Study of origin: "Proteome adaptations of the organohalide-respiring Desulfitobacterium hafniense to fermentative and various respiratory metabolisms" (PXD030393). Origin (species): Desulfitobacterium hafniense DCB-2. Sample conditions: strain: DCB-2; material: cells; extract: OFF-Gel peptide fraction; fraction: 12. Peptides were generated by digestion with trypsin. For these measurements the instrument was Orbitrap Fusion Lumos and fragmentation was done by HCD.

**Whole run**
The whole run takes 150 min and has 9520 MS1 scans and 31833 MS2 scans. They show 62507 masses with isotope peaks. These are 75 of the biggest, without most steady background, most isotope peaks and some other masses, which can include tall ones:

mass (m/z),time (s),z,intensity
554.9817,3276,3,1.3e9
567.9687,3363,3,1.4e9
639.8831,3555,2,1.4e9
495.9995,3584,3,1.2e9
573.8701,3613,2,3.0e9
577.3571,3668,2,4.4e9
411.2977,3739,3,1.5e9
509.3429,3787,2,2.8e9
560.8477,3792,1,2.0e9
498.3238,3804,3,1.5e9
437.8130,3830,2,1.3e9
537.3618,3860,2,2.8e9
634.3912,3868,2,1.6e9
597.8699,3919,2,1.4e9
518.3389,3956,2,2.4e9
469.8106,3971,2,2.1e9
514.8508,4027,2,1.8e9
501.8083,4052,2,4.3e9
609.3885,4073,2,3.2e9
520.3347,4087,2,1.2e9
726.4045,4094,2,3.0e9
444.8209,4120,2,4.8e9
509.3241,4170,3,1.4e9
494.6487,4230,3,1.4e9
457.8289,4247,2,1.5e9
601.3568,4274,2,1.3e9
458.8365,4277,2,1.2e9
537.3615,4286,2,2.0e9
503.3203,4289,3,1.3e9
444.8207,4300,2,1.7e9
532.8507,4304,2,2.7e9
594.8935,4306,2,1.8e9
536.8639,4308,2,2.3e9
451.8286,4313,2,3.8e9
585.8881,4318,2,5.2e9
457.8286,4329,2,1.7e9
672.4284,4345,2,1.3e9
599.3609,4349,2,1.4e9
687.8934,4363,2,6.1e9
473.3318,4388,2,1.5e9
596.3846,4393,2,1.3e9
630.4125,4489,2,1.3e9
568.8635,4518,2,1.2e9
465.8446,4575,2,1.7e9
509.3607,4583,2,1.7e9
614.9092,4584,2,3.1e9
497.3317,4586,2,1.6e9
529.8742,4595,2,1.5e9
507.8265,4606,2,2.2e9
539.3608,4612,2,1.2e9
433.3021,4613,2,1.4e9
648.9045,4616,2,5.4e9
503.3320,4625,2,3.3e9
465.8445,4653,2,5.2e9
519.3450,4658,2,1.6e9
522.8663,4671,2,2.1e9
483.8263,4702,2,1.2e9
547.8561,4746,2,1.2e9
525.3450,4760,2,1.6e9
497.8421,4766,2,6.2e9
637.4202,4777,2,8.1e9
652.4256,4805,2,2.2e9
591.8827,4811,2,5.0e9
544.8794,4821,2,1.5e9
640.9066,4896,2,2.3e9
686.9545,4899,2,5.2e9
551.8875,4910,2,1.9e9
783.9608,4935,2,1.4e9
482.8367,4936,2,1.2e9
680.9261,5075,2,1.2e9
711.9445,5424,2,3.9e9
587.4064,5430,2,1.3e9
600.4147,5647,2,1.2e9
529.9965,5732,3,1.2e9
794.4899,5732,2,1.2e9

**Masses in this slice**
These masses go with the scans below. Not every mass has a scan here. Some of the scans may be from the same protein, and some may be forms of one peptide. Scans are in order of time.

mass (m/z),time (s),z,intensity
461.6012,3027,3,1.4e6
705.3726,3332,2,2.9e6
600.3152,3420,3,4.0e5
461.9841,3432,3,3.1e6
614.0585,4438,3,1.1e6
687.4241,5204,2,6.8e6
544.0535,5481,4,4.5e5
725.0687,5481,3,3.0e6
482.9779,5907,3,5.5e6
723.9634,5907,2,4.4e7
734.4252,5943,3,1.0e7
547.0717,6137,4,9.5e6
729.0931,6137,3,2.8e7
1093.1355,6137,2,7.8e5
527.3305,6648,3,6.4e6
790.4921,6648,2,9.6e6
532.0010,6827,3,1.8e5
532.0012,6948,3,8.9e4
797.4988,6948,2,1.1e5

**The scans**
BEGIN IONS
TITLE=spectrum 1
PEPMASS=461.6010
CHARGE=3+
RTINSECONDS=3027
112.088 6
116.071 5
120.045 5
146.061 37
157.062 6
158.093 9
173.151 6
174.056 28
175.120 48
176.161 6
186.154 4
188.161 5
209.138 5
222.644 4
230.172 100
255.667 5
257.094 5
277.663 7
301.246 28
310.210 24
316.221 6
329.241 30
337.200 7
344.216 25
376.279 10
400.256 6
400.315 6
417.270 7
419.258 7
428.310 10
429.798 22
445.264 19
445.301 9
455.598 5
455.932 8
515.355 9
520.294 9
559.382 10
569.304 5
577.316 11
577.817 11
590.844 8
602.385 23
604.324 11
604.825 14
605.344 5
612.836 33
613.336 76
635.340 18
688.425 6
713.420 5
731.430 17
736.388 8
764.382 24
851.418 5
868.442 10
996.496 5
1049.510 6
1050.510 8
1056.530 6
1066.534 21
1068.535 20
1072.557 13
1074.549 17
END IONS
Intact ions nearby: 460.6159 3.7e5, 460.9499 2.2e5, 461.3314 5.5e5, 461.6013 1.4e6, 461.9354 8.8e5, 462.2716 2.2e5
ID: (+229.16)-NTW(+3.99)ESK(+229.16)R
Estimated probability: 90%
Source protein: ATPase AAA-2 domain protein (Dhaf_0389, B8G1T3)
Marked peaks:
112.088: immonium R-NH3
158.093: y1-NH3
175.120: y1
230.172: tag ion
310.210: y3++
316.221: a1
344.216: b1
417.270: a2
445.264: b2
455.598: parent-H2O+++
455.932: parent-H2O+++ M+1
515.355: y2-NH3
520.294: y6++
602.385: y3-NH3
635.340: b3
731.430: y4-NH3
736.388: a4
764.382: b4
851.418: b5

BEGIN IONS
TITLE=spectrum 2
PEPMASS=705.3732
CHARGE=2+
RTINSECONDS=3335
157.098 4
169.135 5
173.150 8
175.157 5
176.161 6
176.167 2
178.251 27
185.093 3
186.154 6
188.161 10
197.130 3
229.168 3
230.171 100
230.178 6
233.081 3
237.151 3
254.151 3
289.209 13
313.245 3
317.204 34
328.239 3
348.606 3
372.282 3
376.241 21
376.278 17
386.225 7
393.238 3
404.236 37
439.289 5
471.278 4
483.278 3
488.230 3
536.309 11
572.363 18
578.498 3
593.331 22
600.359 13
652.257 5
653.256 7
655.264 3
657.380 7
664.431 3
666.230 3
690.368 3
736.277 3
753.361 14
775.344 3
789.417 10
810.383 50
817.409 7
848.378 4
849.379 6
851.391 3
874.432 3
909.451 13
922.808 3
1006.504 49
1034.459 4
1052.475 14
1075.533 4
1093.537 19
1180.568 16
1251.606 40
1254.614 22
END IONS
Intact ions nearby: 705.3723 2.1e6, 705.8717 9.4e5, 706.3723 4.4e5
ID: (+229.16)-SSPVGC(+57.02)GC(+57.02)K(+229.16)
Estimated probability: 99%
Source protein: Dinitrogenase iron-molybdenum cofactor biosynthesis protein (Dhaf_0222, B8G0M1)
Marked peaks:
157.098: int(VG)
169.135: int(PV-CO)
185.093: int(SP)
197.130: int(PV)
230.171: tag ion
254.151: int(PVG)
289.209: a1
317.204: b1
376.241: a2
376.278: y1
386.225: b2-H2O
404.236: b2
483.278: b3-H2O
536.309: y2
572.363: a4
593.331: y3
600.359: b4
657.380: b5
753.361: y4
789.417: a6
810.383: y5
817.409: b6
874.432: b7
909.451: y6
1006.504: y7
1034.459: b8
1075.533: y8-H2O
1093.537: y8

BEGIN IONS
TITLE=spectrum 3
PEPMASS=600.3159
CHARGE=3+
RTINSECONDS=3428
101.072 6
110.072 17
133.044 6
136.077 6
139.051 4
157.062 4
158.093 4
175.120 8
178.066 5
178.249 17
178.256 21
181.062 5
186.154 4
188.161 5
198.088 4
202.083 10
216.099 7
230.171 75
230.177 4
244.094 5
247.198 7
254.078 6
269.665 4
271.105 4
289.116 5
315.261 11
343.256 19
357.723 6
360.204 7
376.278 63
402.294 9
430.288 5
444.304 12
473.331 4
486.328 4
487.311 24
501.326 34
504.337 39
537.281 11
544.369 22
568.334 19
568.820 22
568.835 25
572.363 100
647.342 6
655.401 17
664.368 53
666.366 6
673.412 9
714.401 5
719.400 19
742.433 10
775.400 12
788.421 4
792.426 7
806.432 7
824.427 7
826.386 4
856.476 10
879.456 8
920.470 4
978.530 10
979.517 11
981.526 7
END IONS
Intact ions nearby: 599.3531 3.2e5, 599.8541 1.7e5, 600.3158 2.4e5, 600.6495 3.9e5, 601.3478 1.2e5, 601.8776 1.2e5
ID: (+229.16)-ITGAM(+15.99)SNSQC(+57.02)QK(+229.16)
Estimated probability: 99%
Source protein: BFD domain protein (2Fe-2S)-binding domain protein (Dhaf_1202, B8G145)
Marked peaks:
101.072: immonium Q
133.044: immonium C(cam)
198.088: int(SQ-H2O)
202.083: int(SN)
216.099: int(SQ)
230.171: tag ion
271.105: int(SNS-H2O)
289.116: int(SNS)
315.261: a1
343.256: b1
376.278: y1
444.304: b2
473.331: a3
486.328: y2-H2O
487.311: y2-NH3
501.326: b3
504.337: y2
544.369: a4
572.363: b4
647.342: y3-NH3
655.401: b5-CH4SO
664.368: y3
719.400: b5
742.433: b6-CH4SO
775.400: y4-NH3
788.421: b6-H2O
792.426: y4
806.432: b6
856.476: b7-CH4SO
879.456: y5
920.470: b7

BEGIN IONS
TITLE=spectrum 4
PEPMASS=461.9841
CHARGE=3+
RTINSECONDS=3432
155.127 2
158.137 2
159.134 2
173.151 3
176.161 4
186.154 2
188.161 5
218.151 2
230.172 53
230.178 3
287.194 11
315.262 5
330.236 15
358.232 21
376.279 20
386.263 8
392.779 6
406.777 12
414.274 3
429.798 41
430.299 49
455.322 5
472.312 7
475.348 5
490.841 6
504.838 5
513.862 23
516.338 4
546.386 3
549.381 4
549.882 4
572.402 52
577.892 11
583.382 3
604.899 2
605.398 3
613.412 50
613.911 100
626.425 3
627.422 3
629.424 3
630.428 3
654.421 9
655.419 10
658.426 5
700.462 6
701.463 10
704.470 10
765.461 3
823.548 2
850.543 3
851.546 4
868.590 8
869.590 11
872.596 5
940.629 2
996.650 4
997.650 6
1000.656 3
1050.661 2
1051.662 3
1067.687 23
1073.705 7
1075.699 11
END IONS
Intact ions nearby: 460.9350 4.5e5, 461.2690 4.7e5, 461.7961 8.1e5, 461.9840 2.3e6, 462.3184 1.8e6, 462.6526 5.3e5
ID: (+229.16)-GAPK(+229.16)PVK(+229.16)
Estimated probability: 95%
Source protein: Large ribosomal subunit protein bL12 (rplL, B8G1V3)
Marked peaks:
230.172: tag ion
287.194: b1
330.236: a2
358.232: b2
376.279: y1
406.777: b4++
475.348: y2
504.838: b6++
513.862: y5++
549.381: y6++
549.882: y6++ M+1
572.402: y3

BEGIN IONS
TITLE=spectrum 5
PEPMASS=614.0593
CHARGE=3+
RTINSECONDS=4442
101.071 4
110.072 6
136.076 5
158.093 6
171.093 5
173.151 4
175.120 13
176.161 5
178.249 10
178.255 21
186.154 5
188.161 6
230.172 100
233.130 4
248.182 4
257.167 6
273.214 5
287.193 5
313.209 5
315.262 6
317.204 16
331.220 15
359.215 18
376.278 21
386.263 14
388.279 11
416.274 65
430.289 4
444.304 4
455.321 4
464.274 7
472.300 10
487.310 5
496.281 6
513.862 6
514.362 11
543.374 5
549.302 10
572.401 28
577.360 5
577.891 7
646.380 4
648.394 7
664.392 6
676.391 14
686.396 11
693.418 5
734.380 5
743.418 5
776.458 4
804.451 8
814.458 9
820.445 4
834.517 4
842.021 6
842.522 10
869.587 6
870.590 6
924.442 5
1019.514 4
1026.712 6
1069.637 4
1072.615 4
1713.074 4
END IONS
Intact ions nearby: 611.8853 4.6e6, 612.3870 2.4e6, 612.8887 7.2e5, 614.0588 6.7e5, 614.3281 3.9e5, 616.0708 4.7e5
Relative to scan 4, the neutral mass is about 456.23 Da heavier. Shared peaks include scan 4's y1, y3 and y5++. Shifted by that mass: that scan's b1 to 743.418 (b5 here), b2 to 814.458 (b6 here).
ID: (+229.16)-ELVDGAPK(+229.16)PVK(+229.16)
Estimated probability: 99%
Source protein: Large ribosomal subunit protein bL12 (rplL, B8G1V3)
Marked peaks:
230.172: tag ion
331.220: a1
359.215: b1
376.278: y1
444.304: a2
472.300: b2
513.862: y5++
543.374: a3
572.401: y3
577.891: y7++
686.396: b4
743.418: b5
814.458: b6
1026.712: y5

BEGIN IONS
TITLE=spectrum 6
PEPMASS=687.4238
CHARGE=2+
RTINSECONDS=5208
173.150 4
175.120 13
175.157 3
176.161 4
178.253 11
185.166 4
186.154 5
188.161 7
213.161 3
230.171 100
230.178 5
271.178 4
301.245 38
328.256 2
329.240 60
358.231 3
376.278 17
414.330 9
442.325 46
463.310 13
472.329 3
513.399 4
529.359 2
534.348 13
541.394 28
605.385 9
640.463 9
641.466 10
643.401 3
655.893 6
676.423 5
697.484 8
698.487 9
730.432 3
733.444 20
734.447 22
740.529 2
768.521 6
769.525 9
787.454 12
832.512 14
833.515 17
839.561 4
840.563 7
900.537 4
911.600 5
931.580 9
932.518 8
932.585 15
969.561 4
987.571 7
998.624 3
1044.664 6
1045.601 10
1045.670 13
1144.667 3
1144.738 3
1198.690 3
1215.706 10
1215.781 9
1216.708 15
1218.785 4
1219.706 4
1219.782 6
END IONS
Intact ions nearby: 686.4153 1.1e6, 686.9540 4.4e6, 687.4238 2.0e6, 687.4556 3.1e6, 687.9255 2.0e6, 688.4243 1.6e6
ID: (+229.16)-VLSNSGISVIR
Estimated probability: 99%
Source protein: Dinitrogenase iron-molybdenum cofactor biosynthesis protein (Dhaf_0222, B8G0M1)
Marked peaks:
175.120: y1
230.171: tag ion
271.178: y2-NH3
301.245: a1
329.240: b1
414.330: a2
442.325: b2
529.359: b3
643.401: b4
730.432: b5
787.454: b6
900.537: b7
932.518: y9
969.561: b8-H2O
987.571: b8
1045.601: y10

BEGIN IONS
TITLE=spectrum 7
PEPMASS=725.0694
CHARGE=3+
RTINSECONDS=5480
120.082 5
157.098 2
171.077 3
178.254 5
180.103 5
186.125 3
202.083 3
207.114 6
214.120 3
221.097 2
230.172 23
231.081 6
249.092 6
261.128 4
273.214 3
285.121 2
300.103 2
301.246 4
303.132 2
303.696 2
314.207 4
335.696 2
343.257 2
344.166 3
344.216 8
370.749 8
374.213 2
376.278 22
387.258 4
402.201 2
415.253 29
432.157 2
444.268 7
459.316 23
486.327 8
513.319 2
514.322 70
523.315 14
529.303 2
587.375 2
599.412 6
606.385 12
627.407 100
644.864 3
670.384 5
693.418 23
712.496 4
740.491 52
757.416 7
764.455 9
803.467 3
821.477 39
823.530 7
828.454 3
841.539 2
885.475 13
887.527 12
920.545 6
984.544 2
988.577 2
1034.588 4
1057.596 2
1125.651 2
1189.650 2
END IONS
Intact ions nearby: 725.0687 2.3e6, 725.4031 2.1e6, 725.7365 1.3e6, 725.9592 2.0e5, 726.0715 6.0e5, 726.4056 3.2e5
ID: (+229.16)-NAVIIM(+15.99)TSNVGASFM(+15.99)K(+229.16)
Estimated probability: 99%
Source protein: ATPase AAA-2 domain protein (Dhaf_0389, B8G1T3)
Marked peaks:
120.082: immonium F
157.098: int(VG)
186.125: int(NV-CO)
202.083: int(SN)
214.120: int(NV)
221.097: int(M(+15.99)T-CO)
230.172: tag ion
231.081: int(M(+15.99)T-H2O)
249.092: int(M(+15.99)T)
261.128: int(IM(+15.99))
285.121: int(TSN-H2O)
303.132: int(TSN)
303.696: y3-CH4SO++
335.696: y3++
344.216: b1
374.213: int(IIM(+15.99))
376.278: y1
387.258: a2
402.201: int(TSNV)
415.253: b2
459.316: y2-CH4SO
486.327: a3
514.322: b3
523.315: y2
599.412: a4
606.385: y3-CH4SO
627.407: b4
670.384: y3
693.418: y4-CH4SO
712.496: a5
740.491: b5
757.416: y4
764.455: y5-CH4SO
821.477: y6-CH4SO
823.530: b6-CH4SO
828.454: y5
885.475: y6
887.527: b6
920.545: y7-CH4SO
984.544: y7
988.577: b7
1034.588: y8-CH4SO
1057.596: b8-H2O
1125.651: b9-CH4SO
1189.650: b9

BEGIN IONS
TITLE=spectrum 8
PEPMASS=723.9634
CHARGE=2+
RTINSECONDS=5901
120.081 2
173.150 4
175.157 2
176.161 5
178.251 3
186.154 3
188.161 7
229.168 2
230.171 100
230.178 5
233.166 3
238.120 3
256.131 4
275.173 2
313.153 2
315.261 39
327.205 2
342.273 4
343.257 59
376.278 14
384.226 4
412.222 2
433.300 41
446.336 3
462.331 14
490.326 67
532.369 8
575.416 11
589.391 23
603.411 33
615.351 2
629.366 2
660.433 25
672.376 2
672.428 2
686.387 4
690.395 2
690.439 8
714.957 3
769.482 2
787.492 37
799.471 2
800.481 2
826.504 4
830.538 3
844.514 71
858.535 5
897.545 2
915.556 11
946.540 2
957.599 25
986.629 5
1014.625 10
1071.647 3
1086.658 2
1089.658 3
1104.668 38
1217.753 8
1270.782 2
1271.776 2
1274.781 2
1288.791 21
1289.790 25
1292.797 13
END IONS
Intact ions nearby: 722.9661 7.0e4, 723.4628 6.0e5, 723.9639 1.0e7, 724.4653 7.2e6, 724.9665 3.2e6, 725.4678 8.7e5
ID: (+229.16)-IFLGPTGVGK(+229.16)
Estimated probability: 85%
Alternative assignments: (+229.16)-LFLGPTGVGK(+229.16) [15%]
Mass alone cannot separate the I and L versions.
Source protein: ATPase AAA-2 domain protein (Dhaf_0389, B8G1T3)
Marked peaks, taking the likeliest candidate:
120.081: immonium F
230.171: tag ion
238.120: int(GPT-H2O)
256.131: int(GPT)
313.153: int(GPTG)
315.261: a1
343.257: b1
376.278: y1
412.222: int(PTGVG)
433.300: y2
462.331: a2
490.326: b2
532.369: y3
575.416: a3
589.391: y4
603.411: b3
660.433: b4
672.428: y5-H2O
690.439: y5
714.957: parent-H2O++
769.482: y6-H2O
787.492: y6
826.504: y7-H2O
830.538: a6
844.514: y7
858.535: b6
897.545: b7-H2O
915.556: b7
957.599: y8
986.629: a8
1014.625: b8
1071.647: b9
1086.658: y9-H2O
1104.668: y9

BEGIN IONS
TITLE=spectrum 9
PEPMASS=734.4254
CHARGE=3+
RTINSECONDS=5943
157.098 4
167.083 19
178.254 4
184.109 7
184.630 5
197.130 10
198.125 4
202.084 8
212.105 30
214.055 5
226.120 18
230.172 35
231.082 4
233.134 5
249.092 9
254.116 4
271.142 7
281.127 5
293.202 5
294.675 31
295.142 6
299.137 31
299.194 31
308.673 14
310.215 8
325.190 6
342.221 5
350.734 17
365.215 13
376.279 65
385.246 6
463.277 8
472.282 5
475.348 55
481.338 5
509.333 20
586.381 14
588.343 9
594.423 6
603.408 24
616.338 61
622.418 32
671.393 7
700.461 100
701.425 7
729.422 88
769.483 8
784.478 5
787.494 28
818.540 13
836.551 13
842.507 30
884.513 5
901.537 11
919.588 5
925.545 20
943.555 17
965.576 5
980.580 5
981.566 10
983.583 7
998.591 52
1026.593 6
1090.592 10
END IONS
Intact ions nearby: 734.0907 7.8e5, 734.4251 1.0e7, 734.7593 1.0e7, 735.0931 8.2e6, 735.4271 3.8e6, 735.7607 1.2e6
ID: (+229.16)-C(+57.02)P(+15.99)LIITM(+15.99)LPNSPQVK(+229.16)
Estimated probability: 75%
Source protein: 2-hydroxy-3-oxopropionate reductase (Dhaf_1173, B8G116), if the peptide is right
Marked peaks:
184.109: int(PN-CO)
198.125: int(PQ-CO)
202.084: int(NS)
212.105: int(PN)
226.120: int(PQ)
230.172: tag ion
231.082: int(TM(+15.99)-H2O)
249.092: int(TM(+15.99))
281.127: int(PNS-H2O)
299.137: int(PNS)
325.190: int(LPN)
342.221: y4-NH3++
350.734: y4++
376.279: y1
385.246: y5-H2O++
475.348: y2
586.381: y3-NH3
588.343: a3
603.408: y3
616.338: b3
700.461: y4
701.425: a4
729.422: b4
769.483: y5-H2O
787.494: y5
842.507: b5
884.513: y6-NH3
901.537: y6
925.545: b6-H2O
943.555: b6
980.580: y7-H2O
981.566: y7-NH3
998.591: y7
1026.593: b7-CH4SO
1090.592: b7

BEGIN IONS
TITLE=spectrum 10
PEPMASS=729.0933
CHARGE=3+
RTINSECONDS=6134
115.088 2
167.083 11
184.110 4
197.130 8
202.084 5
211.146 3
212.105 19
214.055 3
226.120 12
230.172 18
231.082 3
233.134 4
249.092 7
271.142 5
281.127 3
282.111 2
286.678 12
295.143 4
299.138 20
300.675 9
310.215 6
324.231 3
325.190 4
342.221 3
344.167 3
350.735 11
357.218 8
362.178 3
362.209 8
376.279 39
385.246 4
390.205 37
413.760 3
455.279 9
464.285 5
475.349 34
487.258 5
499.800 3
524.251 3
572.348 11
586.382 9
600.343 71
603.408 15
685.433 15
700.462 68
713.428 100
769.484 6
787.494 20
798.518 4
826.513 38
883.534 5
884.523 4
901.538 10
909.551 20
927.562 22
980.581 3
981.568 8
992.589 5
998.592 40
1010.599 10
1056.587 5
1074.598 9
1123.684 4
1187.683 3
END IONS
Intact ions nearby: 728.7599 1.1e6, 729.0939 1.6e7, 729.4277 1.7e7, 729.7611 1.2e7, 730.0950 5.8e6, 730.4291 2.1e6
ID: (+229.16)-C(+57.02)PLIITM(+15.99)LPNSPQVK(+229.16)
Estimated probability: 99%
Source protein: 2-hydroxy-3-oxopropionate reductase (Dhaf_1173, B8G116)
Marked peaks:
184.110: int(PN-CO)
202.084: int(NS)
211.146: int(PL)
212.105: int(PN)
226.120: int(PQ)
230.172: tag ion
231.082: int(TM(+15.99)-H2O)
249.092: int(TM(+15.99))
281.127: int(PNS-H2O)
299.138: int(PNS)
324.231: int(PLI)
325.190: int(LPN)
342.221: y4-NH3++
344.167: int(ITM(+15.99)-H2O)
350.735: y4++
362.178: int(ITM(+15.99))
362.209: a1
376.279: y1
385.246: y5-H2O++
390.205: b1
475.349: y2
487.258: b2
499.800: y7++
524.251: int(PNSPQ)
572.348: a3
586.382: y3-NH3
600.343: b3
603.408: y3
685.433: a4
700.462: y4
713.428: b4
769.484: y5-H2O
787.494: y5
798.518: a5
826.513: b5
883.534: y6-H2O
901.538: y6
909.551: b6-H2O
927.562: b6
980.581: y7-H2O
981.568: y7-NH3
998.592: y7
1010.599: b7-CH4SO
1056.587: b7-H2O
1074.598: b7
1123.684: b8-CH4SO
1187.683: b8

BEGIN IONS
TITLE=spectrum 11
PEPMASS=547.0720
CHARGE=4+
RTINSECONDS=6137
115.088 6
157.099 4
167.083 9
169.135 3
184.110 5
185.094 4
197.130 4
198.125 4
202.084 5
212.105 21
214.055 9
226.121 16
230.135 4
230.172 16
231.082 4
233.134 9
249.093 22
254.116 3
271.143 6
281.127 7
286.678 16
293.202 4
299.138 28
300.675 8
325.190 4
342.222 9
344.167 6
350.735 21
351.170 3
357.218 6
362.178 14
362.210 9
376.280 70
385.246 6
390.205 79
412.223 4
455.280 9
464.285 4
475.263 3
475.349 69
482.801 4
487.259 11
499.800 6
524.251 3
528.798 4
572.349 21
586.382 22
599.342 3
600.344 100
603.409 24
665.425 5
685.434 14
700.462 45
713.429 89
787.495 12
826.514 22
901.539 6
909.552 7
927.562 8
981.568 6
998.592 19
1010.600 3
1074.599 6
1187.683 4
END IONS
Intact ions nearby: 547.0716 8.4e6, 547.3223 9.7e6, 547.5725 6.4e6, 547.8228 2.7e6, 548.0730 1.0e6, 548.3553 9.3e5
The same neutral mass as scan 10, in a different charge state and at about the same time. Recurring here: that scan's y2, y3, y4, y4++, y5, y6, y7 and y7++.
ID: (+229.16)-C(+57.02)PLIITM(+15.99)LPNSPQVK(+229.16)
Estimated probability: 99%
Source protein: 2-hydroxy-3-oxopropionate reductase (Dhaf_1173, B8G116)
Marked peaks:
157.099: int(SP-CO)
167.083: int(SP-H2O)
184.110: int(PN-CO)
185.094: int(SP)
198.125: int(PQ-CO)
202.084: int(NS)
212.105: int(PN)
226.121: int(PQ)
230.172: tag ion
231.082: int(TM(+15.99)-H2O)
249.093: int(TM(+15.99))
281.127: int(PNS-H2O)
299.138: int(PNS)
325.190: int(LPN)
342.222: y4-NH3++
344.167: int(ITM(+15.99)-H2O)
350.735: y4++
362.178: int(ITM(+15.99))
362.210: a1
376.280: y1
385.246: y5-H2O++
390.205: b1
412.223: int(LPNS)
475.263: int(IITM(+15.99))
475.349: y2
487.259: b2
499.800: y7++
524.251: int(PNSPQ)
572.349: a3
586.382: y3-NH3
600.344: b3
603.409: y3
685.434: a4
700.462: y4
713.429: b4
787.495: y5
826.514: b5
901.539: y6
909.552: b6-H2O
927.562: b6
981.568: y7-NH3
998.592: y7
1010.600: b7-CH4SO
1074.599: b7
1187.683: b8

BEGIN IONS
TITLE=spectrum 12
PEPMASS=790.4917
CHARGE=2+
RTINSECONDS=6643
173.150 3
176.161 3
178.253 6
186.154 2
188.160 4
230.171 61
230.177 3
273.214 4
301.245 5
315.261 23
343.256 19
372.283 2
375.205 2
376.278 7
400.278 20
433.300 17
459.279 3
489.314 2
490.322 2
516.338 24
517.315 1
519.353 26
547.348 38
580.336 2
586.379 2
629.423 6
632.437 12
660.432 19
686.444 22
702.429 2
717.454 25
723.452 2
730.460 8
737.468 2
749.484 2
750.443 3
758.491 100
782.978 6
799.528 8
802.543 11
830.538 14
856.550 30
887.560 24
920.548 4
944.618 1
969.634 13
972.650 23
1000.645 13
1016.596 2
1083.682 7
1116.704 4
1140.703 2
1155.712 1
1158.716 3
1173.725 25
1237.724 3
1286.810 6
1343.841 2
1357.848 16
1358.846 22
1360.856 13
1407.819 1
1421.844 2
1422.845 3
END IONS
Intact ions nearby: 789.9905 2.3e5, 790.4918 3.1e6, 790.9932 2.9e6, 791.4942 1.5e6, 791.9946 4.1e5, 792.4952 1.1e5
ID: (+229.16)-IGFIGLGIM(+15.99)GK(+229.16)
Estimated probability: 99%
Source protein: 2-hydroxy-3-oxopropionate reductase (Dhaf_1173, B8G116)
Marked peaks:
230.171: tag ion
315.261: a1
343.256: b1
372.283: a2
375.205: int(GFIG)
376.278: y1
400.278: b2
433.300: y2
516.338: y3-CH4SO
517.315: y8++
519.353: a3
547.348: b3
580.336: y3
629.423: y4-CH4SO
632.437: a4
660.432: b4
686.444: y5-CH4SO
717.454: b5
750.443: y5
758.491: parent-CH4SO++
799.528: y6-CH4SO
802.543: a6
830.538: b6
856.550: y7-CH4SO
887.560: b7
920.548: y7
969.634: y8-CH4SO
972.650: a8
1000.645: b8
1083.682: b9-CH4SO
1116.704: y9-CH4SO
1140.703: b10-CH4SO
1173.725: y10-CH4SO
1237.724: y10

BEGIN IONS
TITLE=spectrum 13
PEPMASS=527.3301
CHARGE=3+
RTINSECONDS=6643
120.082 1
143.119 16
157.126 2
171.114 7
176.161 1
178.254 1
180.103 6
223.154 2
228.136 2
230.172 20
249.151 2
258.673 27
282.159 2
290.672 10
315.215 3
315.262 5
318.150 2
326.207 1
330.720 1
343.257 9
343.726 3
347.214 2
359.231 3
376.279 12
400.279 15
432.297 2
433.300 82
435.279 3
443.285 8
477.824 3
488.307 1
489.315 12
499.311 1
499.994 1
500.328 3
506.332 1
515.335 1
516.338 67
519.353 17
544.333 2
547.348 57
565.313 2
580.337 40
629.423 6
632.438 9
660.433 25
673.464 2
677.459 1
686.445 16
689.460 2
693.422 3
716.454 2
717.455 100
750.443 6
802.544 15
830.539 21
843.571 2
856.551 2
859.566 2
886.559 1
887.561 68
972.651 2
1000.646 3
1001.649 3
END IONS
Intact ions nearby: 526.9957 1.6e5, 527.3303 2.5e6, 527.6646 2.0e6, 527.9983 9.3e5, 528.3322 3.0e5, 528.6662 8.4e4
Same neutral mass as scan 12, in a different charge state and at about the same time. Shared peaks include scan 12's b5, b6, b7, b8, y1, y2, y3 and y5.
ID: (+229.16)-IGFIGLGIM(+15.99)GK(+229.16)
Estimated probability: 99%
Source protein: 2-hydroxy-3-oxopropionate reductase (Dhaf_1173, B8G116)
Marked peaks:
120.082: immonium F
143.119: int(IG-CO)
171.114: int(IG)
228.136: int(GLG)
230.172: tag ion
258.673: y3-CH4SO++
282.159: y3-NH3++
290.672: y3++
315.215: y4-CH4SO++
315.262: a1
318.150: int(GIM(+15.99))
343.257: b1
347.214: y4++
376.279: y1
400.279: b2
433.300: y2
516.338: y3-CH4SO
519.353: a3
547.348: b3
580.337: y3
629.423: y4-CH4SO
632.438: a4
660.433: b4
686.445: y5-CH4SO
689.460: a5
693.422: y4
717.455: b5
750.443: y5
802.544: a6
830.539: b6
856.551: y7-CH4SO
859.566: a7
887.561: b7
972.651: a8
1000.646: b8
1001.649: b8 M+1

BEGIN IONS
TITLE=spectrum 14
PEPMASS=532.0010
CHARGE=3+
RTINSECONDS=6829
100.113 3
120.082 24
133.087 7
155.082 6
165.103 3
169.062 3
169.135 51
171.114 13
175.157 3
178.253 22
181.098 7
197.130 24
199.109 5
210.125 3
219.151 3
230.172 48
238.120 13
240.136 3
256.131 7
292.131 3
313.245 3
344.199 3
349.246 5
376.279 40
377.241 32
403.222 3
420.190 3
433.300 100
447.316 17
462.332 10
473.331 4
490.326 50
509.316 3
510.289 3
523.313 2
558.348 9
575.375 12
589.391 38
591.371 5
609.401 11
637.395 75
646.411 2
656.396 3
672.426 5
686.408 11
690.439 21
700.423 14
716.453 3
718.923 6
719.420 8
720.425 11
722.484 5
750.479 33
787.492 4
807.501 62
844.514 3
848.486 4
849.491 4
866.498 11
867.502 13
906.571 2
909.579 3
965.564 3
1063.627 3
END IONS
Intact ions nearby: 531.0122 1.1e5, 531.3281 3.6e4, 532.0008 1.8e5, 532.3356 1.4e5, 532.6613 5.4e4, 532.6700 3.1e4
Against scan 8, the neutral mass is about 147.07 Da heavier. Shared peaks include that scan's y1, y2, y4, y5, y6 and y7. Shifted by that mass: that scan's b1 to 490.326 (b2 here), b2 to 637.395 (b3 here), b3 to 750.479 (b4 here), b4 to 807.501 (b5 here).
ID: (+229.16)-FIFLGPTGVGK(+229.16)
Estimated probability: 85%
Alternative assignments: (+229.16)-FLFLGPTGVGK(+229.16) [15%]
Mass alone cannot separate the I and L versions.
Source protein: ATPase AAA-2 domain protein (Dhaf_0389, B8G1T3)
Marked peaks, taking the likeliest candidate:
120.082: immonium F
155.082: int(GP)
171.114: int(LG)
181.098: int(PT-H2O)
199.109: int(PT)
230.172: tag ion
238.120: int(GPT-H2O)
256.131: int(GPT)
349.246: a1
376.279: y1
377.241: b1
433.300: y2
462.332: a2
490.326: b2
589.391: y4
609.401: a3
637.395: b3
672.426: y5-H2O
690.439: y5
722.484: a4
750.479: b4
787.492: y6
807.501: b5
844.514: y7

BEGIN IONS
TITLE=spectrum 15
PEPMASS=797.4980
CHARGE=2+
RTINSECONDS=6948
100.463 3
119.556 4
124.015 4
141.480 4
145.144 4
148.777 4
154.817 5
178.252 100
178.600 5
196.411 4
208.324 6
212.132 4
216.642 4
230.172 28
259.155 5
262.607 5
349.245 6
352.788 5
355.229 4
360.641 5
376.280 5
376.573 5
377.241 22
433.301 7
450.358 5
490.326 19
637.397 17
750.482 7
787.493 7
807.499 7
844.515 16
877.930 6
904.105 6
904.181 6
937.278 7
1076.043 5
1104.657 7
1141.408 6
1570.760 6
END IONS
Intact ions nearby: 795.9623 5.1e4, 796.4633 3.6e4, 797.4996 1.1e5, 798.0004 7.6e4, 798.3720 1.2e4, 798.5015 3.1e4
The same neutral mass as scan 14, at another charge, but 2 min later. Recurring here: scan 14's b2, b3, b4, b5, y1, y2, y6 and y7.
ID: (+229.16)-FIFLGPTGVGK(+229.16)
Estimated probability: 85%
Alternative assignments: (+229.16)-FLFLGPTGVGK(+229.16) [15%]
Mass alone cannot separate the I and L versions.
Source protein: ATPase AAA-2 domain protein (Dhaf_0389, B8G1T3)
Marked peaks, taking the likeliest candidate:
230.172: tag ion
349.245: a1
376.280: y1
377.241: b1
433.301: y2
490.326: b2
637.397: b3
750.482: b4
787.493: y6
807.499: b5
844.515: y7

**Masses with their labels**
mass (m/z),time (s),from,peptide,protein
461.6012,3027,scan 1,(+229.16)-NTW(+3.99)ESK(+229.16)R,ATPase AAA-2 domain protein (B8G1T3)
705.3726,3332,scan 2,(+229.16)-SSPVGC(+57.02)GC(+57.02)K(+229.16),Dinitrogenase iron-molybdenum cofactor biosynthesis protein (B8G0M1)
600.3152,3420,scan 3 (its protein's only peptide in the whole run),(+229.16)-ITGAM(+15.99)SNSQC(+57.02)QK(+229.16),BFD domain protein (2Fe-2S)-binding domain protein (B8G145) (rests on one peptide)
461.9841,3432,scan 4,(+229.16)-GAPK(+229.16)PVK(+229.16),rplL
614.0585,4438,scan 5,(+229.16)-ELVDGAPK(+229.16)PVK(+229.16),rplL
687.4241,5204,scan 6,(+229.16)-VLSNSGISVIR,Dinitrogenase iron-molybdenum cofactor biosynthesis protein (B8G0M1)
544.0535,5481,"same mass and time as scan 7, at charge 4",(+229.16)-NAVIIM(+15.99)TSNVGASFM(+15.99)K(+229.16),ATPase AAA-2 domain protein (B8G1T3)
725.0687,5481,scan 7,(+229.16)-NAVIIM(+15.99)TSNVGASFM(+15.99)K(+229.16),ATPase AAA-2 domain protein (B8G1T3)
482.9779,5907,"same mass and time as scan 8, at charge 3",(+229.16)-IFLGPTGVGK(+229.16),ATPase AAA-2 domain protein (B8G1T3)
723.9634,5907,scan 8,(+229.16)-IFLGPTGVGK(+229.16),ATPase AAA-2 domain protein (B8G1T3)
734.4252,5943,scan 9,(+229.16)-C(+57.02)P(+15.99)LIITM(+15.99)LPNSPQVK(+229.16) (uncertain),"2-hydroxy-3-oxopropionate reductase (B8G116), if the peptide is right"
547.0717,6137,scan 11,(+229.16)-C(+57.02)PLIITM(+15.99)LPNSPQVK(+229.16),2-hydroxy-3-oxopropionate reductase (B8G116)
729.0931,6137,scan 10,(+229.16)-C(+57.02)PLIITM(+15.99)LPNSPQVK(+229.16),2-hydroxy-3-oxopropionate reductase (B8G116)
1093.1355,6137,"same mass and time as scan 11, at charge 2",(+229.16)-C(+57.02)PLIITM(+15.99)LPNSPQVK(+229.16),2-hydroxy-3-oxopropionate reductase (B8G116)
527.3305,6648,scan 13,(+229.16)-IGFIGLGIM(+15.99)GK(+229.16),2-hydroxy-3-oxopropionate reductase (B8G116)
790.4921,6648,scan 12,(+229.16)-IGFIGLGIM(+15.99)GK(+229.16),2-hydroxy-3-oxopropionate reductase (B8G116)
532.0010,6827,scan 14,(+229.16)-FIFLGPTGVGK(+229.16),ATPase AAA-2 domain protein (B8G1T3)
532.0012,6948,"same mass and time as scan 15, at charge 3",(+229.16)-FIFLGPTGVGK(+229.16),ATPase AAA-2 domain protein (B8G1T3)
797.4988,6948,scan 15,(+229.16)-FIFLGPTGVGK(+229.16),ATPase AAA-2 domain protein (B8G1T3)

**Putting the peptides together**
- Scans 1, 7, 8, 14 and 15: 4 peptides of ATPase AAA-2 domain protein (Dhaf_0389, B8G1T3). These scans cover residues 466-472, 549-559 and 659-674 of its 826 residues.
- Scans 2 and 6: 2 peptides of Dinitrogenase iron-molybdenum cofactor biosynthesis protein (Dhaf_0222, B8G0M1). These scans cover residues 41-49 and 76-86 of its 120 residues.
- Scans 4 and 5: 2 peptides of Large ribosomal subunit protein bL12 (rplL, B8G1V3). These scans cover residues 89-99 of its 124 residues.
- Scans 10, 11, 12 and 13: 2 peptides of 2-hydroxy-3-oxopropionate reductase (Dhaf_1173, B8G116). These scans cover residues 3-13 and 57-71 of its 296 residues. Scan 9 may belong here too.